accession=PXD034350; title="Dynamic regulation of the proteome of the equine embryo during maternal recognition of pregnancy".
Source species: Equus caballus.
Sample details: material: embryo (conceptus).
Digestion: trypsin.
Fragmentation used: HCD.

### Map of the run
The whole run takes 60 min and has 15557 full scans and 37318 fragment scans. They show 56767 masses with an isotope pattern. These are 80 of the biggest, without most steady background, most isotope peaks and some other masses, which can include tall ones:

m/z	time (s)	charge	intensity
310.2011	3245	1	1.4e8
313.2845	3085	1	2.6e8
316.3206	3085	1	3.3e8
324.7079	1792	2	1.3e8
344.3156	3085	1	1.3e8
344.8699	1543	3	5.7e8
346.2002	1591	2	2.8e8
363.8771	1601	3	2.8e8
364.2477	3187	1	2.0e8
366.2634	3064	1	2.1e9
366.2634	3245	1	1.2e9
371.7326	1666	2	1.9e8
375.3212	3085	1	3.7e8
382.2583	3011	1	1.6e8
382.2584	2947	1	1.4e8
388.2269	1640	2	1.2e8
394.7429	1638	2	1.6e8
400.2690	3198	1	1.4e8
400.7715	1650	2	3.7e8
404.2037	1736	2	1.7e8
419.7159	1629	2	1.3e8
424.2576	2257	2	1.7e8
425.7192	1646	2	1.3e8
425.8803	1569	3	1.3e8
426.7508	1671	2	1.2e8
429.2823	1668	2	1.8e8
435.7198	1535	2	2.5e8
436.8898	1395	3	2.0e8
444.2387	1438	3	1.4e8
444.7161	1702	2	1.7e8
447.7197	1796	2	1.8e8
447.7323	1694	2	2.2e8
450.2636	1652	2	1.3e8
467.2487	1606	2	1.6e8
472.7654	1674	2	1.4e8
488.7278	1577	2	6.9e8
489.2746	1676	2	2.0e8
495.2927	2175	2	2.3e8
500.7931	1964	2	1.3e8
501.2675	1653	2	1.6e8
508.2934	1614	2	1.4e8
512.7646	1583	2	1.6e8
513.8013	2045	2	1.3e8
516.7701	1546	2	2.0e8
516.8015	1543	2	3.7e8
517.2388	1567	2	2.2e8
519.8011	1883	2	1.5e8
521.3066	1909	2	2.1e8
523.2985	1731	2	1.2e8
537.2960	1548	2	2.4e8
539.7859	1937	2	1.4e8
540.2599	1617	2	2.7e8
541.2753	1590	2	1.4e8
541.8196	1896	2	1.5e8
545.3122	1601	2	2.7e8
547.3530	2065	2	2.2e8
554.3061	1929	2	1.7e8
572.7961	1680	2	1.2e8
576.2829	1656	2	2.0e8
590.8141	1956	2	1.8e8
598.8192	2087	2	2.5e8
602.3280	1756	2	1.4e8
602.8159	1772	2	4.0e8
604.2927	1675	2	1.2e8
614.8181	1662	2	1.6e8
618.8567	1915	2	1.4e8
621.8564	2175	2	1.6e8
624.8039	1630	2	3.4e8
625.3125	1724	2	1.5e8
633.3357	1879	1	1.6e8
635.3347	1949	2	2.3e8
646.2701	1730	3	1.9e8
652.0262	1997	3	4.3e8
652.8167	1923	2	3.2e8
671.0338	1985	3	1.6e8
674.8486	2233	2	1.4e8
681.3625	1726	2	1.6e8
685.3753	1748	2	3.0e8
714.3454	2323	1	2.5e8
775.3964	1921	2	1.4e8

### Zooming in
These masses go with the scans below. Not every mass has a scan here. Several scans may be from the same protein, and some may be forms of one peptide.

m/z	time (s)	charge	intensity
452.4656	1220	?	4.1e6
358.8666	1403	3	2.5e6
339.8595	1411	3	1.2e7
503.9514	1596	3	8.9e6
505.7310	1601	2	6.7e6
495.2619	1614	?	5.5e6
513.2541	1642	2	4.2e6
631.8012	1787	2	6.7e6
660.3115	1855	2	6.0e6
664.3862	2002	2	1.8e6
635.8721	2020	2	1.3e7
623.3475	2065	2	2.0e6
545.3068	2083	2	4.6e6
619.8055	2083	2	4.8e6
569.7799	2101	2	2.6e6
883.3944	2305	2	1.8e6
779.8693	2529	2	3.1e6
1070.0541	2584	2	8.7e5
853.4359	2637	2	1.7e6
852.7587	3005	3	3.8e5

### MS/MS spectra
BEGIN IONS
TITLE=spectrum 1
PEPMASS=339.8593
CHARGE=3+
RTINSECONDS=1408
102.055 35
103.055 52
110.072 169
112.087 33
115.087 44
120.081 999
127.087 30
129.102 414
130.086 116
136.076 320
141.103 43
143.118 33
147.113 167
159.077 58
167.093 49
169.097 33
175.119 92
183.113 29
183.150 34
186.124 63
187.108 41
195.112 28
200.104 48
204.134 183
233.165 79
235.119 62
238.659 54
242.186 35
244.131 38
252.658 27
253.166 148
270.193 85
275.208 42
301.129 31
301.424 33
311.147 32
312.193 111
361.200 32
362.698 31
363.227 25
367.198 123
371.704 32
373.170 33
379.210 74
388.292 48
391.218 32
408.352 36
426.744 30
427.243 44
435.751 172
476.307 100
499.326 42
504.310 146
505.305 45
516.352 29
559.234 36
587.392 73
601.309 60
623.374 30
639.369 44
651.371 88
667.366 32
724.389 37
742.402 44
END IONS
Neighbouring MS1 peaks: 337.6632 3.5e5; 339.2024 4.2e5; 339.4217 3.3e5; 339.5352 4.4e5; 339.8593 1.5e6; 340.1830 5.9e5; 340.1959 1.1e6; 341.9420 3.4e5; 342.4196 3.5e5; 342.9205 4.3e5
Matched peaks: y1+ 147.113 | y2+ 204.134 | y3+ 367.198 | y5+ 601.309 | y6++ 379.210 | y7++ 435.751 | b5+ 651.371 | y1-H2O+ 129.102 | y1-NH3+ 130.086 | y2-H2O+ 186.124 | y2-NH3+ 187.108 | a2+ 233.165 | a5+ 623.374 | internal PH 235.119 | internal LR 270.193 | internal HY 301.129 | internal RPH 391.218 | Imm-H 110.072 | Imm-R-NH3 112.087 | Imm-F 120.081 | Imm-Y 136.076
Putative peptide: FLRPHYGK [0.99]
From: 26S proteasome non-ATPase regulatory subunit 2 (PSMD2, F6UQI3)

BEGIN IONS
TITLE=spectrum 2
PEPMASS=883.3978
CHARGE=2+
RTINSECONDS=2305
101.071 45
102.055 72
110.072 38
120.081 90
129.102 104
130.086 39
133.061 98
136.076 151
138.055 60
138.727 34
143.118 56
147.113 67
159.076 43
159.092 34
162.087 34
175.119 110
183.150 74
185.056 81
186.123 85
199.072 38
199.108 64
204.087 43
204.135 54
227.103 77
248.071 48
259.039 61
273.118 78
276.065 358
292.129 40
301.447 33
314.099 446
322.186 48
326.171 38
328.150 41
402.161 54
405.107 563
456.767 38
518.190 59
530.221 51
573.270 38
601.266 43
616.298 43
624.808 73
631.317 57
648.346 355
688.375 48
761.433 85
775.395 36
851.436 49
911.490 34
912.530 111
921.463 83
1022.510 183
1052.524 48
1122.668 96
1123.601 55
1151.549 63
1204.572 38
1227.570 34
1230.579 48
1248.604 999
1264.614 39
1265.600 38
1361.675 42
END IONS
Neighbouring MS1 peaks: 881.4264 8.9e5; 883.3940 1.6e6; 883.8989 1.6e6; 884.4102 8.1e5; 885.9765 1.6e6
Matched peaks: y1+ 175.119 | y2+ 322.186 | y5+ 648.346 | y6+ 761.433 | y7+ 921.463 | y8+ 1022.510 | y9+ 1151.549 | y10+ 1248.604 | y10++ 624.808 | y11+ 1361.675 | b2+ 276.065 | b3+ 405.107 | b4+ 518.190 | y5-NH3+ 631.317 | y10-H2O+ 1230.579 | y10-NH3++ 616.298 | a2+ 248.071 | internal PT 199.108 | internal PE 227.103 | internal PET 328.150 | internal PETC[+57.0215]L 601.266 | Imm-Q 101.071 | Imm-E 102.055 | Imm-F 120.081
Putative peptide: DC[+57.0215]ELPETC[+57.0215]LPTQFR [0.99]
From: Low-density lipoprotein receptor-related protein 2 (LRP2, F6ZGI6)

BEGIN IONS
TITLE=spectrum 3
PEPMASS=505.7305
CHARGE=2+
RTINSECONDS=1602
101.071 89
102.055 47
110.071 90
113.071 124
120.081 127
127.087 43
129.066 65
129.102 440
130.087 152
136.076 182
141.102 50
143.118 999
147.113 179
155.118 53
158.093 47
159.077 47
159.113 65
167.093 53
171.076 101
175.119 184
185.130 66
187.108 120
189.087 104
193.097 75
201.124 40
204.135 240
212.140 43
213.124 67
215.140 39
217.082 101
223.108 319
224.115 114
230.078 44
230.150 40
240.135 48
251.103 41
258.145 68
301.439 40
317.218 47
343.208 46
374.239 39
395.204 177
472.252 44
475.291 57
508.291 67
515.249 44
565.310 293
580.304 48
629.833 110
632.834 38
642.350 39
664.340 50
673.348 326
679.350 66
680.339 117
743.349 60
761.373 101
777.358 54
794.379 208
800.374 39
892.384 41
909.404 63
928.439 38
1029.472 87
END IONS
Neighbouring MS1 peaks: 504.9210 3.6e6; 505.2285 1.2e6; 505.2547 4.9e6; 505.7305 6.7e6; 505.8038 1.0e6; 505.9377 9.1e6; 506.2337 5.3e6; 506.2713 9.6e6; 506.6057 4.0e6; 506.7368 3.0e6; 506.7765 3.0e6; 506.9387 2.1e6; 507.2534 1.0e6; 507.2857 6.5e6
Matched peaks: y1+ 175.119 | y3+ 395.204 | y4+ 508.291 | y5+ 565.310 | y6+ 680.339 | y7+ 794.379 | y8+ 909.404 | b2+ 217.082 | y1-NH3+ 158.093 | y7-NH3+ 777.358 | y8-NH3+ 892.384 | a2+ 189.087 | Imm-Y 136.076
Putative peptide: TDNDGLGYR [0.99]
From: Low-density lipoprotein receptor-related protein 2 (LRP2, F6ZGI6)

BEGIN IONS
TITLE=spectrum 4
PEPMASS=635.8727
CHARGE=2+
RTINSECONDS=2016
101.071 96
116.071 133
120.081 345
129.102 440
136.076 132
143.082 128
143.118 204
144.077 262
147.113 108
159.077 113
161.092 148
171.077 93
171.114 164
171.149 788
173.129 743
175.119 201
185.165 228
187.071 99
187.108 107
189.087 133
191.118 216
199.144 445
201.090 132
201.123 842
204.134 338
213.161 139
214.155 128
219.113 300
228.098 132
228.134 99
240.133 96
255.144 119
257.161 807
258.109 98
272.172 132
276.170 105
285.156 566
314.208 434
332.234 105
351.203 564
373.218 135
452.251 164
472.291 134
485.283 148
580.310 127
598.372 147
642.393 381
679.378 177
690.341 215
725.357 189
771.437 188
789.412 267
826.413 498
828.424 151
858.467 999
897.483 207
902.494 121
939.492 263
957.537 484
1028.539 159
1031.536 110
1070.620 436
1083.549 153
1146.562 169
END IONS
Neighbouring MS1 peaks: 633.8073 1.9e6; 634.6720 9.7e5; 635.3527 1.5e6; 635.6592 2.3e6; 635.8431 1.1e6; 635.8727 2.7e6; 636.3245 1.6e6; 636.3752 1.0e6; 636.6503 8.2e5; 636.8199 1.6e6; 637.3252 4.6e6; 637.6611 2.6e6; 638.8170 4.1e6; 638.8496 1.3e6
Matched peaks: y1+ 175.119 | y2+ 272.172 | y3+ 373.218 | y4+ 472.291 | y6+ 642.393 | y7+ 771.437 | y8+ 858.467 | y9+ 957.537 | y10+ 1070.620 | b2+ 201.123 | b3+ 314.208 | y2-NH3+ 255.144 | a2+ 173.129
Putative peptide: TVLVSEGIVTPR [0.99]
From: Low-density lipoprotein receptor-related protein 2 (LRP2, F6ZGI6)

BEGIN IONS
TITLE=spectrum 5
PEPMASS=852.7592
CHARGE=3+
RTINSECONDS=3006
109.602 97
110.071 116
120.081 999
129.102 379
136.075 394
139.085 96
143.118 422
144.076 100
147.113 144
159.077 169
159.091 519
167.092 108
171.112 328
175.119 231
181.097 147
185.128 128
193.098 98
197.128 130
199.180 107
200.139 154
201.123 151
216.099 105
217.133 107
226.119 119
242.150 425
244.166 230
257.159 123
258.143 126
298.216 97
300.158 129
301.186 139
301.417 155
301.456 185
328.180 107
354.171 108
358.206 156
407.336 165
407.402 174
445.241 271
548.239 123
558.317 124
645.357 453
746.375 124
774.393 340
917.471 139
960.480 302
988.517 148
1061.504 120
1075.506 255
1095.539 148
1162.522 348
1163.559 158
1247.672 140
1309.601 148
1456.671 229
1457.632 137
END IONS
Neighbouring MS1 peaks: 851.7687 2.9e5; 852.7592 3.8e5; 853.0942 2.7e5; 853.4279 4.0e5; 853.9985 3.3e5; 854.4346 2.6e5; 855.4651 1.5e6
Matched peaks: y1+ 147.113 | y2+ 244.166 | y3+ 301.186 | y4+ 358.206 | y5+ 445.241 | y6+ 558.317 | y7+ 645.357 | y8+ 774.393 | y9+ 960.480 | y10+ 1075.506 | y11+ 1162.522 | y12+ 1309.601 | y13+ 1456.671 | b2+ 171.112 | b3+ 242.150 | b12+ 1247.672 | y1-H2O+ 129.102 | a2+ 143.118 | internal IA 185.128 | internal TV 201.123 | internal TVG 258.143 | Imm-F 120.081 | Imm-Y 136.075 | Imm-W 159.091
Putative peptide: GIALDPTVGYLFFSDWESLSGGPK [0.99]
From: Low-density lipoprotein receptor-related protein 2 (LRP2, F6ZGI6)

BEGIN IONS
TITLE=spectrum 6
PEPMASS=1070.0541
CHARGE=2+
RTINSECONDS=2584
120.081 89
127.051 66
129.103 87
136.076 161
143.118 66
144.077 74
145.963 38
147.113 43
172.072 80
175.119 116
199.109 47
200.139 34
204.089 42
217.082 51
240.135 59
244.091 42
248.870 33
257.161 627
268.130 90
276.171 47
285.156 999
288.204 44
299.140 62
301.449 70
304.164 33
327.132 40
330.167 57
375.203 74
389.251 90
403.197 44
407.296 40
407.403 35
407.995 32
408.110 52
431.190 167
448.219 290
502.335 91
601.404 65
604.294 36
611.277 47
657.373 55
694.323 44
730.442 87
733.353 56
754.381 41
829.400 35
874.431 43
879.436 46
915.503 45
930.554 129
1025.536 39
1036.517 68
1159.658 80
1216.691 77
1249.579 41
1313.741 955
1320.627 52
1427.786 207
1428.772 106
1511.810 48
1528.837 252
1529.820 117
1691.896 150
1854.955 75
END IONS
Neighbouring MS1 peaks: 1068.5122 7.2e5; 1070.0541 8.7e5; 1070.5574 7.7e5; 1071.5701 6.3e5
Matched peaks: y1+ 175.119 | y2+ 288.204 | y3+ 389.251 | y4+ 502.335 | y5+ 601.404 | y6+ 730.442 | y8+ 930.554 | y10+ 1159.658 | y11+ 1216.691 | y12+ 1313.741 | y12++ 657.373 | y13+ 1427.786 | y14+ 1528.837 | y15+ 1691.896 | y16+ 1854.955 | b1+ 172.072 | b2+ 285.156 | b3+ 448.219 | b4+ 611.277 | y14-NH3+ 1511.810 | b2-NH3+ 268.130 | b3-NH3+ 431.190 | b5-H2O+ 694.323 | a1+ 144.077 | a2+ 257.161 | internal YY-CO 299.140 | internal YY 327.132 | internal SIE 330.167 | Imm-Y 136.076
Putative peptide: [+57.0215]-NLYYTNPGTQSIEVLTLR [0.85] / something unlisted [0.15]
From: Low-density lipoprotein receptor-related protein 2 (LRP2, F6ZGI6)

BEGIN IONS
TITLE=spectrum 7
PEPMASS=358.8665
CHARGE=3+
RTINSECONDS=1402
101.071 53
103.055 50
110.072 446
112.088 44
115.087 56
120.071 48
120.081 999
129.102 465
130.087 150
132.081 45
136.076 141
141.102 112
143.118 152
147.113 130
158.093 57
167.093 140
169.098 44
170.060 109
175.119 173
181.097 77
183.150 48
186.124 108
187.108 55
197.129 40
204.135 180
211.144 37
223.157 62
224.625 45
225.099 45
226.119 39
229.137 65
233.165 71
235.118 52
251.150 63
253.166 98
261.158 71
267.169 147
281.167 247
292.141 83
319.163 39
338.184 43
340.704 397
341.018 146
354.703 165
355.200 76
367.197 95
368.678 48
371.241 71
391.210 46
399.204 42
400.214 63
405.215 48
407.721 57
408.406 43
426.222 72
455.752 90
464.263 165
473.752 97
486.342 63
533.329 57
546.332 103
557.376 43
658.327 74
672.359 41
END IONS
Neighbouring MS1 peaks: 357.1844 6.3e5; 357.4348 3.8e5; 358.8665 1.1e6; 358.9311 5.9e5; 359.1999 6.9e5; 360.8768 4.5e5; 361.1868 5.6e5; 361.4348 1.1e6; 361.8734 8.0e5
Relative to scan 1, the neutral mass is about 57.02 Da heavier. Recurring here: scan 1's y1+, y2+ and y3+. Moved by the same mass, divided by the ion's charge: that scan's y5+ to 658.327, y6++ to 407.721, y7++ to 464.263.
Matched peaks: y1+ 147.113 | y2+ 204.135 | y3+ 367.197 | y5+ 658.327 | y6++ 407.721 | y7++ 464.263 | b2+ 261.158 | b5++ 354.703 | y1-H2O+ 129.102 | y1-NH3+ 130.087 | y2-H2O+ 186.124 | y2-NH3+ 187.108 | y6-NH3++ 399.204 | y7-NH3++ 455.752 | a2+ 233.165 | internal PH[+57.0215] 292.141 | Imm-H 110.072 | Imm-R-NH3 112.088 | Imm-F 120.081 | Imm-Y 136.076
Putative peptide: FLRPH[+57.0215]YGK [0.75] / something unlisted [0.25]
From: 26S proteasome non-ATPase regulatory subunit 2 (PSMD2, F6UQI3), if the peptide is right

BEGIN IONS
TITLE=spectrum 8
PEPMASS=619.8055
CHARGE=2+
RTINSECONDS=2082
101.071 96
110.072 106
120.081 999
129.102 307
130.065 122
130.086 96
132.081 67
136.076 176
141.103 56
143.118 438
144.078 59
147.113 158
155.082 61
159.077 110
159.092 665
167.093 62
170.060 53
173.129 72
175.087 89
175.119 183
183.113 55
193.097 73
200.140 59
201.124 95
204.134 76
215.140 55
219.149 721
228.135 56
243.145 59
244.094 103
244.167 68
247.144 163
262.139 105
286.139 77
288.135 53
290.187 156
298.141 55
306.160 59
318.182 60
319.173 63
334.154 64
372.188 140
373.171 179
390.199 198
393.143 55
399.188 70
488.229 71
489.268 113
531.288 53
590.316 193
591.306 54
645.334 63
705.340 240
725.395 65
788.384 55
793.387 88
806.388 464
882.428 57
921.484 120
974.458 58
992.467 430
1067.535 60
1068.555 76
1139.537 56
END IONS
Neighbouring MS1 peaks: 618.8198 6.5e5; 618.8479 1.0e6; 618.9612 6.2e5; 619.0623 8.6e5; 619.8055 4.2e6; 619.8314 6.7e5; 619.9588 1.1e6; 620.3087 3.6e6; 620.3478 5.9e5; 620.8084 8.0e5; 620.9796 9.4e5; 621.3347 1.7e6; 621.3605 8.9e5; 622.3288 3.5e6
Matched peaks: y1+ 147.113 | y2+ 262.139 | y3+ 390.199 | y4+ 489.268 | y5+ 590.316 | y6+ 705.340 | y7+ 806.388 | y8+ 992.467 | y9+ 1139.537 | b2+ 247.144 | y1-H2O+ 129.102 | y1-NH3+ 130.086 | y3-H2O+ 372.188 | y3-NH3+ 373.171 | y7-H2O+ 788.384 | y8-H2O+ 974.458 | y8-NH3++ 488.229 | a2+ 219.149 | internal TV-CO 173.129 | internal TV-H2O 183.113 | internal VQ-CO 200.140 | internal TV 201.124 | internal VQ 228.135 | internal QD 244.094 | internal WT 288.135 | internal FW-CO 306.160 | internal FW 334.154 | Imm-Q 101.071 | Imm-F 120.081 | Imm-W 159.092
Putative peptide: VFWTDTVQDK [0.99]
From: Low-density lipoprotein receptor-related protein 2 (LRP2, F6ZGI6)

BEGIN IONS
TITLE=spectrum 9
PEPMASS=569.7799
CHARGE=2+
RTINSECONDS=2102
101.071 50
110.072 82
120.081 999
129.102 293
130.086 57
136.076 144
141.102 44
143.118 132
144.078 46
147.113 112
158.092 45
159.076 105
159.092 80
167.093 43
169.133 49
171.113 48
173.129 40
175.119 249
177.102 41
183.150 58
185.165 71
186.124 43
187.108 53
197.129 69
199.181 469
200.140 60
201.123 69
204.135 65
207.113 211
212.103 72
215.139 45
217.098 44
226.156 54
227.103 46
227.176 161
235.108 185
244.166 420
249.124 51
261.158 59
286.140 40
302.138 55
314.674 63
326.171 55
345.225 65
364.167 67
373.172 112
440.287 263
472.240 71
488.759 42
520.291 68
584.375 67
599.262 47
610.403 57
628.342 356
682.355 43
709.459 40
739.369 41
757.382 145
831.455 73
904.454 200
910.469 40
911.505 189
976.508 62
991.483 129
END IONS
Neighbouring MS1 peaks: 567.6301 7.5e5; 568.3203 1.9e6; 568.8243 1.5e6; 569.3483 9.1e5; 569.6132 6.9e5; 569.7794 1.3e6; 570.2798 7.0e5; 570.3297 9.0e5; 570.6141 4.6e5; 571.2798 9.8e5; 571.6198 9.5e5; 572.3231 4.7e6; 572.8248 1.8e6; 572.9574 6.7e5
Matched peaks: y1+ 175.119 | y3+ 345.225 | y5+ 628.342 | y5++ 314.674 | y6+ 757.382 | y7+ 904.454 | y8+ 991.483 | b2+ 235.108 | y1-NH3+ 158.092 | y6-H2O+ 739.369 | b2-H2O+ 217.098 | b3-H2O+ 364.167 | a2+ 207.113 | Imm-F 120.081
Putative peptide: FSFEPE[+57.0215]GIR [0.70] / something unlisted [0.30]
From: Low-density lipoprotein receptor-related protein 2 (LRP2, F6ZGI6), if the peptide is right

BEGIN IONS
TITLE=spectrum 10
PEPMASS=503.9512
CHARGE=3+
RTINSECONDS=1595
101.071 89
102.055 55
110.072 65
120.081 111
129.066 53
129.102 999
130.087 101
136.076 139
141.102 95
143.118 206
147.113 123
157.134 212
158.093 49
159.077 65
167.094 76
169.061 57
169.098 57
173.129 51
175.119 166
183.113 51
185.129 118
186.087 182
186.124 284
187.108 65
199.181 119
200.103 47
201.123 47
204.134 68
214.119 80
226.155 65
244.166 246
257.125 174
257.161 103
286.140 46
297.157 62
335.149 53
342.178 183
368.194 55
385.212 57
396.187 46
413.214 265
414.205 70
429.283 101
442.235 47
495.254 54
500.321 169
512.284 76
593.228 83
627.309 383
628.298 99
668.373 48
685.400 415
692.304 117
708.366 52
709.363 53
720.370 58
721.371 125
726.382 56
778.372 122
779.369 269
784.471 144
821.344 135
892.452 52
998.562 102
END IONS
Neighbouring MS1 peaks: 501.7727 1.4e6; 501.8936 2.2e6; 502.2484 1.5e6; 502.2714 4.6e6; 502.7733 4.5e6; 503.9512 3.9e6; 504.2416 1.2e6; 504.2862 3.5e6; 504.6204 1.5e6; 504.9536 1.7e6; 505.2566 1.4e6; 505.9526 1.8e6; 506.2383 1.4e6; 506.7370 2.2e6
Matched peaks: y1+ 147.113 | y2+ 244.166 | y4+ 429.283 | y5+ 500.321 | y7+ 685.400 | y8+ 784.471 | y10+ 998.562 | b2+ 214.119 | b3+ 342.178 | b4+ 413.214 | b5+ 512.284 | b6+ 627.309 | b7+ 726.382 | y1-NH3+ 130.087 | y2-H2O+ 226.155 | y7-NH3+ 668.373 | b4-NH3+ 396.187 | b5-NH3+ 495.254 | b7-H2O+ 708.366 | a1+ 129.102 | a2+ 186.124 | internal AG 129.066 | internal GQ-CO 158.093 | internal GQ 186.087 | internal QA 200.103 | internal GQA 257.125 | internal AGK 257.161 | internal AVD 286.140 | internal AVDV 385.212 | Imm-Q 101.071
Putative peptide: [+57.0215]-VGQAVDVVGQAGKPK [0.70] / something unlisted [0.30]
From: 26S proteasome non-ATPase regulatory subunit 2 (PSMD2, F6UQI3), if the peptide is right

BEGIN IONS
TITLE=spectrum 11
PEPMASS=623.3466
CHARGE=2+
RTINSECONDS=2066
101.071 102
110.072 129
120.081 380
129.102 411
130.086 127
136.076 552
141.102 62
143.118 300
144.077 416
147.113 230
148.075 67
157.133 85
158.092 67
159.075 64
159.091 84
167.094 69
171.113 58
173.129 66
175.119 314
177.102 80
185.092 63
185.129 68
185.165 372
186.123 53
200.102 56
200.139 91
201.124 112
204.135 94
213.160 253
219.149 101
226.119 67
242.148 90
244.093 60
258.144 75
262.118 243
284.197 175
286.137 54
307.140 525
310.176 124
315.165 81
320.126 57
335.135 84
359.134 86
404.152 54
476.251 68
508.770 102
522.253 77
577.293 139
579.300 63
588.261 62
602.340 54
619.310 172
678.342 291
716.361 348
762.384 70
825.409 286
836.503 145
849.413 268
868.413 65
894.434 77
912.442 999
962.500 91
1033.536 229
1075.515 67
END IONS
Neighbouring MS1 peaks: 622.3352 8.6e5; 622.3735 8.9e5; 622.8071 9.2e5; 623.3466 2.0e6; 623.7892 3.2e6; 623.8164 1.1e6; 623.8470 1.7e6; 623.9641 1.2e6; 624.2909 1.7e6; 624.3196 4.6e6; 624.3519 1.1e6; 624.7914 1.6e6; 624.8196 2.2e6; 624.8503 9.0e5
Matched peaks: y1+ 147.113 | y7+ 762.384 | y8+ 849.413 | y9+ 962.500 | y10+ 1033.536 | b2+ 213.160 | b3+ 284.197 | y1-H2O+ 129.102 | y1-NH3+ 130.086 | a2+ 185.165
Putative peptide: IVAISC[+57.0215]AGDVLK [0.99]
From: Proteasome adapter and scaffold protein ECM29 (ECPAS, A0A3Q2I8J5)

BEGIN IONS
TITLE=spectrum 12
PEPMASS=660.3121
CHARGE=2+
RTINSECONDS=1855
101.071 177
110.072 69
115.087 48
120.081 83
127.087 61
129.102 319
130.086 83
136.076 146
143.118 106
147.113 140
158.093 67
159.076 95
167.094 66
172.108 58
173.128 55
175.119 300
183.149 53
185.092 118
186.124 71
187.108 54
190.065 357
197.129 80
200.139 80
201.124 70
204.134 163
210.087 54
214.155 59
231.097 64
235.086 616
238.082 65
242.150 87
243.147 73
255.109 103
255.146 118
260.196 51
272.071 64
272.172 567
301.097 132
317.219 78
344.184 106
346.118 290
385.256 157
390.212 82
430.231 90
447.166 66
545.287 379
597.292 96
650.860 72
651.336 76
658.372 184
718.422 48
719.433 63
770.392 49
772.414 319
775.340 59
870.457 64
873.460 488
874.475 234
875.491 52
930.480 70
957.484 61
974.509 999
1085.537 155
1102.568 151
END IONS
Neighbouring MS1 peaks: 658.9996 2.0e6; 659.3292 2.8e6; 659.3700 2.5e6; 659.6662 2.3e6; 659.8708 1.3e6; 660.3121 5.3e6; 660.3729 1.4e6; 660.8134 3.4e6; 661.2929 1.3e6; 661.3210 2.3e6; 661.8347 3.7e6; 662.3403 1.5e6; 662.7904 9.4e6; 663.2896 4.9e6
Matched peaks: y1+ 175.119 | y2+ 272.172 | y3+ 385.256 | y4+ 545.287 | y5+ 658.372 | y6+ 772.414 | y7+ 873.460 | y8+ 974.509 | y9+ 1102.568 | b2+ 346.118 | b3+ 447.166 | b6+ 775.340 | y1-NH3+ 158.093 | y2-NH3+ 255.146 | y8-NH3+ 957.484 | y9-NH3+ 1085.537 | a1+ 190.065 | internal TTNI 430.231 | Imm-Q 101.071
Putative peptide: [+57.0215]-C[+57.0215]QTTNIC[+57.0215]IPR [0.90]
From: Low-density lipoprotein receptor-related protein 2 (LRP2, F6ZGI6)

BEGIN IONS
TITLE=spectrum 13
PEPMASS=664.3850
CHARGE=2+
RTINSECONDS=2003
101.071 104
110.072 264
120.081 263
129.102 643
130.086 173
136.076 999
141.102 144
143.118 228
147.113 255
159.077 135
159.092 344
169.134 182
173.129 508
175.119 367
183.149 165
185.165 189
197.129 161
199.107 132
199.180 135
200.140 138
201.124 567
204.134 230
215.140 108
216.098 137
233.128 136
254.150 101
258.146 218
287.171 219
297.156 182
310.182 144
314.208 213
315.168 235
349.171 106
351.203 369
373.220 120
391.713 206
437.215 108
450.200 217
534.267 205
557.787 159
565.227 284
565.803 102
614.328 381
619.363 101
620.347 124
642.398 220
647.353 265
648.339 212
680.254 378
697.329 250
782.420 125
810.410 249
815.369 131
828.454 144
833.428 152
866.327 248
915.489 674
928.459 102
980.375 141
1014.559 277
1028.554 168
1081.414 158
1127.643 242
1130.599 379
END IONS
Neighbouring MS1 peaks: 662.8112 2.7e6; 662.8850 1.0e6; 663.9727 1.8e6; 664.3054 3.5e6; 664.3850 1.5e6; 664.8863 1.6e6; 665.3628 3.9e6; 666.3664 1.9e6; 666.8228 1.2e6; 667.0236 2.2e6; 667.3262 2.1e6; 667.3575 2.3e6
Against scan 4, this peptide measures about 57.02 Da heavier. Recurring here: scan 4's b2+, b3+, y1+, y3+ and y6+. Shifted by that mass: scan 4's y7+ to 828.454, y8+ to 915.489, y9+ to 1014.559, y10+ to 1127.643.
Matched peaks: y1+ 175.119 | y3+ 373.220 | y6+ 642.398 | y7+ 828.454 | y8+ 915.489 | y9+ 1014.559 | y10+ 1127.643 | b2+ 201.124 | b3+ 314.208 | a2+ 173.129
Putative peptide: TVLVSE[+57.0215]GIVTPR [0.75] / something unlisted [0.25]
From: Low-density lipoprotein receptor-related protein 2 (LRP2, F6ZGI6), if the peptide is right

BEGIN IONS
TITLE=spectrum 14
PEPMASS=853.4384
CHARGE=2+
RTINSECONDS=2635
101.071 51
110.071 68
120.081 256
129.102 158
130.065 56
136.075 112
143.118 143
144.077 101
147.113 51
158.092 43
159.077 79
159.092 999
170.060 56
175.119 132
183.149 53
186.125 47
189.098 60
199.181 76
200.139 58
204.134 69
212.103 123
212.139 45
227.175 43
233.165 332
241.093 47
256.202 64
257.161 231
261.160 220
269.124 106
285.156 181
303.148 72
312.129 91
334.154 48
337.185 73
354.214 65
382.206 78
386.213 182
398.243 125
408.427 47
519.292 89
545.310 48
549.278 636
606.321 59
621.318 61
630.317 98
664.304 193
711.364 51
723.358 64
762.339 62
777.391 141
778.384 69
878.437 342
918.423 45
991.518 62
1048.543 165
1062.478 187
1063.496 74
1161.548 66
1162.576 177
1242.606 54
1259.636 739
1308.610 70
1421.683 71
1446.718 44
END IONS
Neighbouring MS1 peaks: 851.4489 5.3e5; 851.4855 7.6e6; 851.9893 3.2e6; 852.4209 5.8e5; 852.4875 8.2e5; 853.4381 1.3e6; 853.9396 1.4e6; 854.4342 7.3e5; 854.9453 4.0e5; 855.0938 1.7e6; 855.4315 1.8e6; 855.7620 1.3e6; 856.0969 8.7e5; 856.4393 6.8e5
Matched peaks: y1+ 175.119 | y3+ 386.213 | y4+ 549.278 | y5+ 664.304 | y6+ 777.391 | y7+ 878.437 | y8+ 991.518 | y9+ 1048.543 | y10+ 1162.576 | y11+ 1259.636 | y11++ 630.317 | y12++ 723.358 | b2+ 261.160 | y1-NH3+ 158.092 | y11-NH3+ 1242.606 | y11-H2O++ 621.318 | a2+ 233.165 | internal PN 212.103 | internal PNG 269.124 | internal NGL 285.156 | internal FW 334.154 | internal PNGL 382.206 | Imm-F 120.081 | Imm-Y 136.075 | Imm-W 159.092
Putative peptide: IFWPNGLTIDYPNR [0.99]
From: Low-density lipoprotein receptor-related protein 2 (LRP2, F6ZGI6)

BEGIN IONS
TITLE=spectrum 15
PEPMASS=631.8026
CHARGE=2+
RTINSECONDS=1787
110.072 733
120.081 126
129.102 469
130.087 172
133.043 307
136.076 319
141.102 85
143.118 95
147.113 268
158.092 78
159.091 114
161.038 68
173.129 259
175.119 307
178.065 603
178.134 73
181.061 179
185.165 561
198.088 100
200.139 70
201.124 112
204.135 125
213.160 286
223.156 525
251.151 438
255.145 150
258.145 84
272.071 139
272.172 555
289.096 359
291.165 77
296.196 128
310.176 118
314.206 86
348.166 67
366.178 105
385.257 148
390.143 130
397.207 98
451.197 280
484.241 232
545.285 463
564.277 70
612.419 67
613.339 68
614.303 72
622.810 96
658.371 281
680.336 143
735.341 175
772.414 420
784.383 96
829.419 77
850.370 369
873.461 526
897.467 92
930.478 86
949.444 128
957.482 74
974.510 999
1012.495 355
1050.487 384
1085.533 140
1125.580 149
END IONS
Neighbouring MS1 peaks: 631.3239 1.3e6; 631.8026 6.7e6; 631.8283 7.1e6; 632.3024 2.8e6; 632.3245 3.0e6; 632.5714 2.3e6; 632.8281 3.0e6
Relative to scan 12, this peptide measures about 57.02 Da lighter. The peaks in common include scan 12's y1+, y2+, y3+, y4+, y5+, y6+, y7+ and y8+. Moved by the same mass: scan 12's b2+ to 289.096, b3+ to 390.143.
Matched peaks: y1+ 175.119 | y2+ 272.172 | y3+ 385.257 | y4+ 545.285 | y5+ 658.371 | y6+ 772.414 | y7+ 873.461 | y8+ 974.510 | b2+ 289.096 | b3+ 390.143 | y1-NH3+ 158.092 | y2-NH3+ 255.145 | y8-NH3+ 957.482 | y9-NH3+ 1085.533 | b2-NH3+ 272.071 | a1+ 133.043
Putative peptide: C[+57.0215]QTTNIC[+57.0215]IPR [0.99]
From: Low-density lipoprotein receptor-related protein 2 (LRP2, F6ZGI6)

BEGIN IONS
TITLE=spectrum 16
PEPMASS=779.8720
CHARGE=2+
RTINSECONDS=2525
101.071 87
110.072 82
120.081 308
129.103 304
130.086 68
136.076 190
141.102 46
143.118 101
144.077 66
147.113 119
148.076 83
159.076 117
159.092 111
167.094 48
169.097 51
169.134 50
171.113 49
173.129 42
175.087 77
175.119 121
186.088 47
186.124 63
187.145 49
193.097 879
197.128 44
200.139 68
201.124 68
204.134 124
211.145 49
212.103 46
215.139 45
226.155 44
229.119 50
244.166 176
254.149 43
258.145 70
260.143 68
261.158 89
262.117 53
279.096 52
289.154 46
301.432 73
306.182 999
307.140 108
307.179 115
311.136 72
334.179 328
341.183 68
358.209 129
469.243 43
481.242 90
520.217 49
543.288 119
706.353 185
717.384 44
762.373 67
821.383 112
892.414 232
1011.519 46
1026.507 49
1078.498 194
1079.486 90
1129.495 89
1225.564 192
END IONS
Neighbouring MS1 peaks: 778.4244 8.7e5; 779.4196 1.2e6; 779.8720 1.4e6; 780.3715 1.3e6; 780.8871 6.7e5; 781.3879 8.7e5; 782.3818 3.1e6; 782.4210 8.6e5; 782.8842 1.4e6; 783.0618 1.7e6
Matched peaks: y1+ 147.113 | y2+ 244.166 | y3+ 358.209 | y5+ 543.288 | y6+ 706.353 | y7+ 821.383 | y8+ 892.414 | y9+ 1078.498 | y10+ 1225.564 | b2+ 334.179 | b3+ 481.242 | y1-H2O+ 129.103 | y1-NH3+ 130.086 | y2-H2O+ 226.155 | y3-NH3+ 341.183 | y4-NH3+ 469.243 | a1+ 193.097 | a2+ 306.182 | internal GQ 186.088 | internal NP 212.103 | internal LF 261.158 | internal DY 279.096 | internal FWAD 520.217 | Imm-Q 101.071 | Imm-F 120.081 | Imm-Y 136.076 | Imm-W 159.092
Putative peptide: [+57.0215]-YLFWADYGQNPK [0.70] / something unlisted [0.30]
From: Low-density lipoprotein receptor-related protein 2 (LRP2, F6ZGI6), if the peptide is right

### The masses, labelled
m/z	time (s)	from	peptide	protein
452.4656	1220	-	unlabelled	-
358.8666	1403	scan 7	FLRPH[+57.0215]YGK (uncertain)	PSMD2, if the peptide is right
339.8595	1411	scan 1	FLRPHYGK	PSMD2
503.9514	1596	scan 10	[+57.0215]-VGQAVDVVGQAGKPK (uncertain)	PSMD2, if the peptide is right
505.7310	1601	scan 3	TDNDGLGYR	LRP2
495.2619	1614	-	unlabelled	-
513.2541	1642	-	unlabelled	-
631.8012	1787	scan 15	C[+57.0215]QTTNIC[+57.0215]IPR	LRP2
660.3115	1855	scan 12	[+57.0215]-C[+57.0215]QTTNIC[+57.0215]IPR	LRP2
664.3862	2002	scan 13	TVLVSE[+57.0215]GIVTPR (uncertain)	LRP2, if the peptide is right
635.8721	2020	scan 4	TVLVSEGIVTPR	LRP2
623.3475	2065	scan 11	IVAISC[+57.0215]AGDVLK	ECPAS
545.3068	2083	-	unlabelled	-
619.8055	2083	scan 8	VFWTDTVQDK	LRP2
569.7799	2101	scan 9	FSFEPE[+57.0215]GIR (uncertain)	LRP2, if the peptide is right
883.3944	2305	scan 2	DC[+57.0215]ELPETC[+57.0215]LPTQFR	LRP2
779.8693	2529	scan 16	[+57.0215]-YLFWADYGQNPK (uncertain)	LRP2, if the peptide is right
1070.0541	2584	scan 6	[+57.0215]-NLYYTNPGTQSIEVLTLR	LRP2
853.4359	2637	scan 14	IFWPNGLTIDYPNR	LRP2
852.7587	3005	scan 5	GIALDPTVGYLFFSDWESLSGGPK	LRP2

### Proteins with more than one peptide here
- Scans 2, 3, 4, 5, 6, 8, 12, 14 and 15: 8 peptides of Low-density lipoprotein receptor-related protein 2 (LRP2, F6ZGI6). These scans cover residues 443-452, 519-542, 685-693, 1148-1161, 1603-1616, 1840-1857, 2232-2243 and 2835-2844 of its 4662 residues. Scans 9, 13 and 16 may belong here too.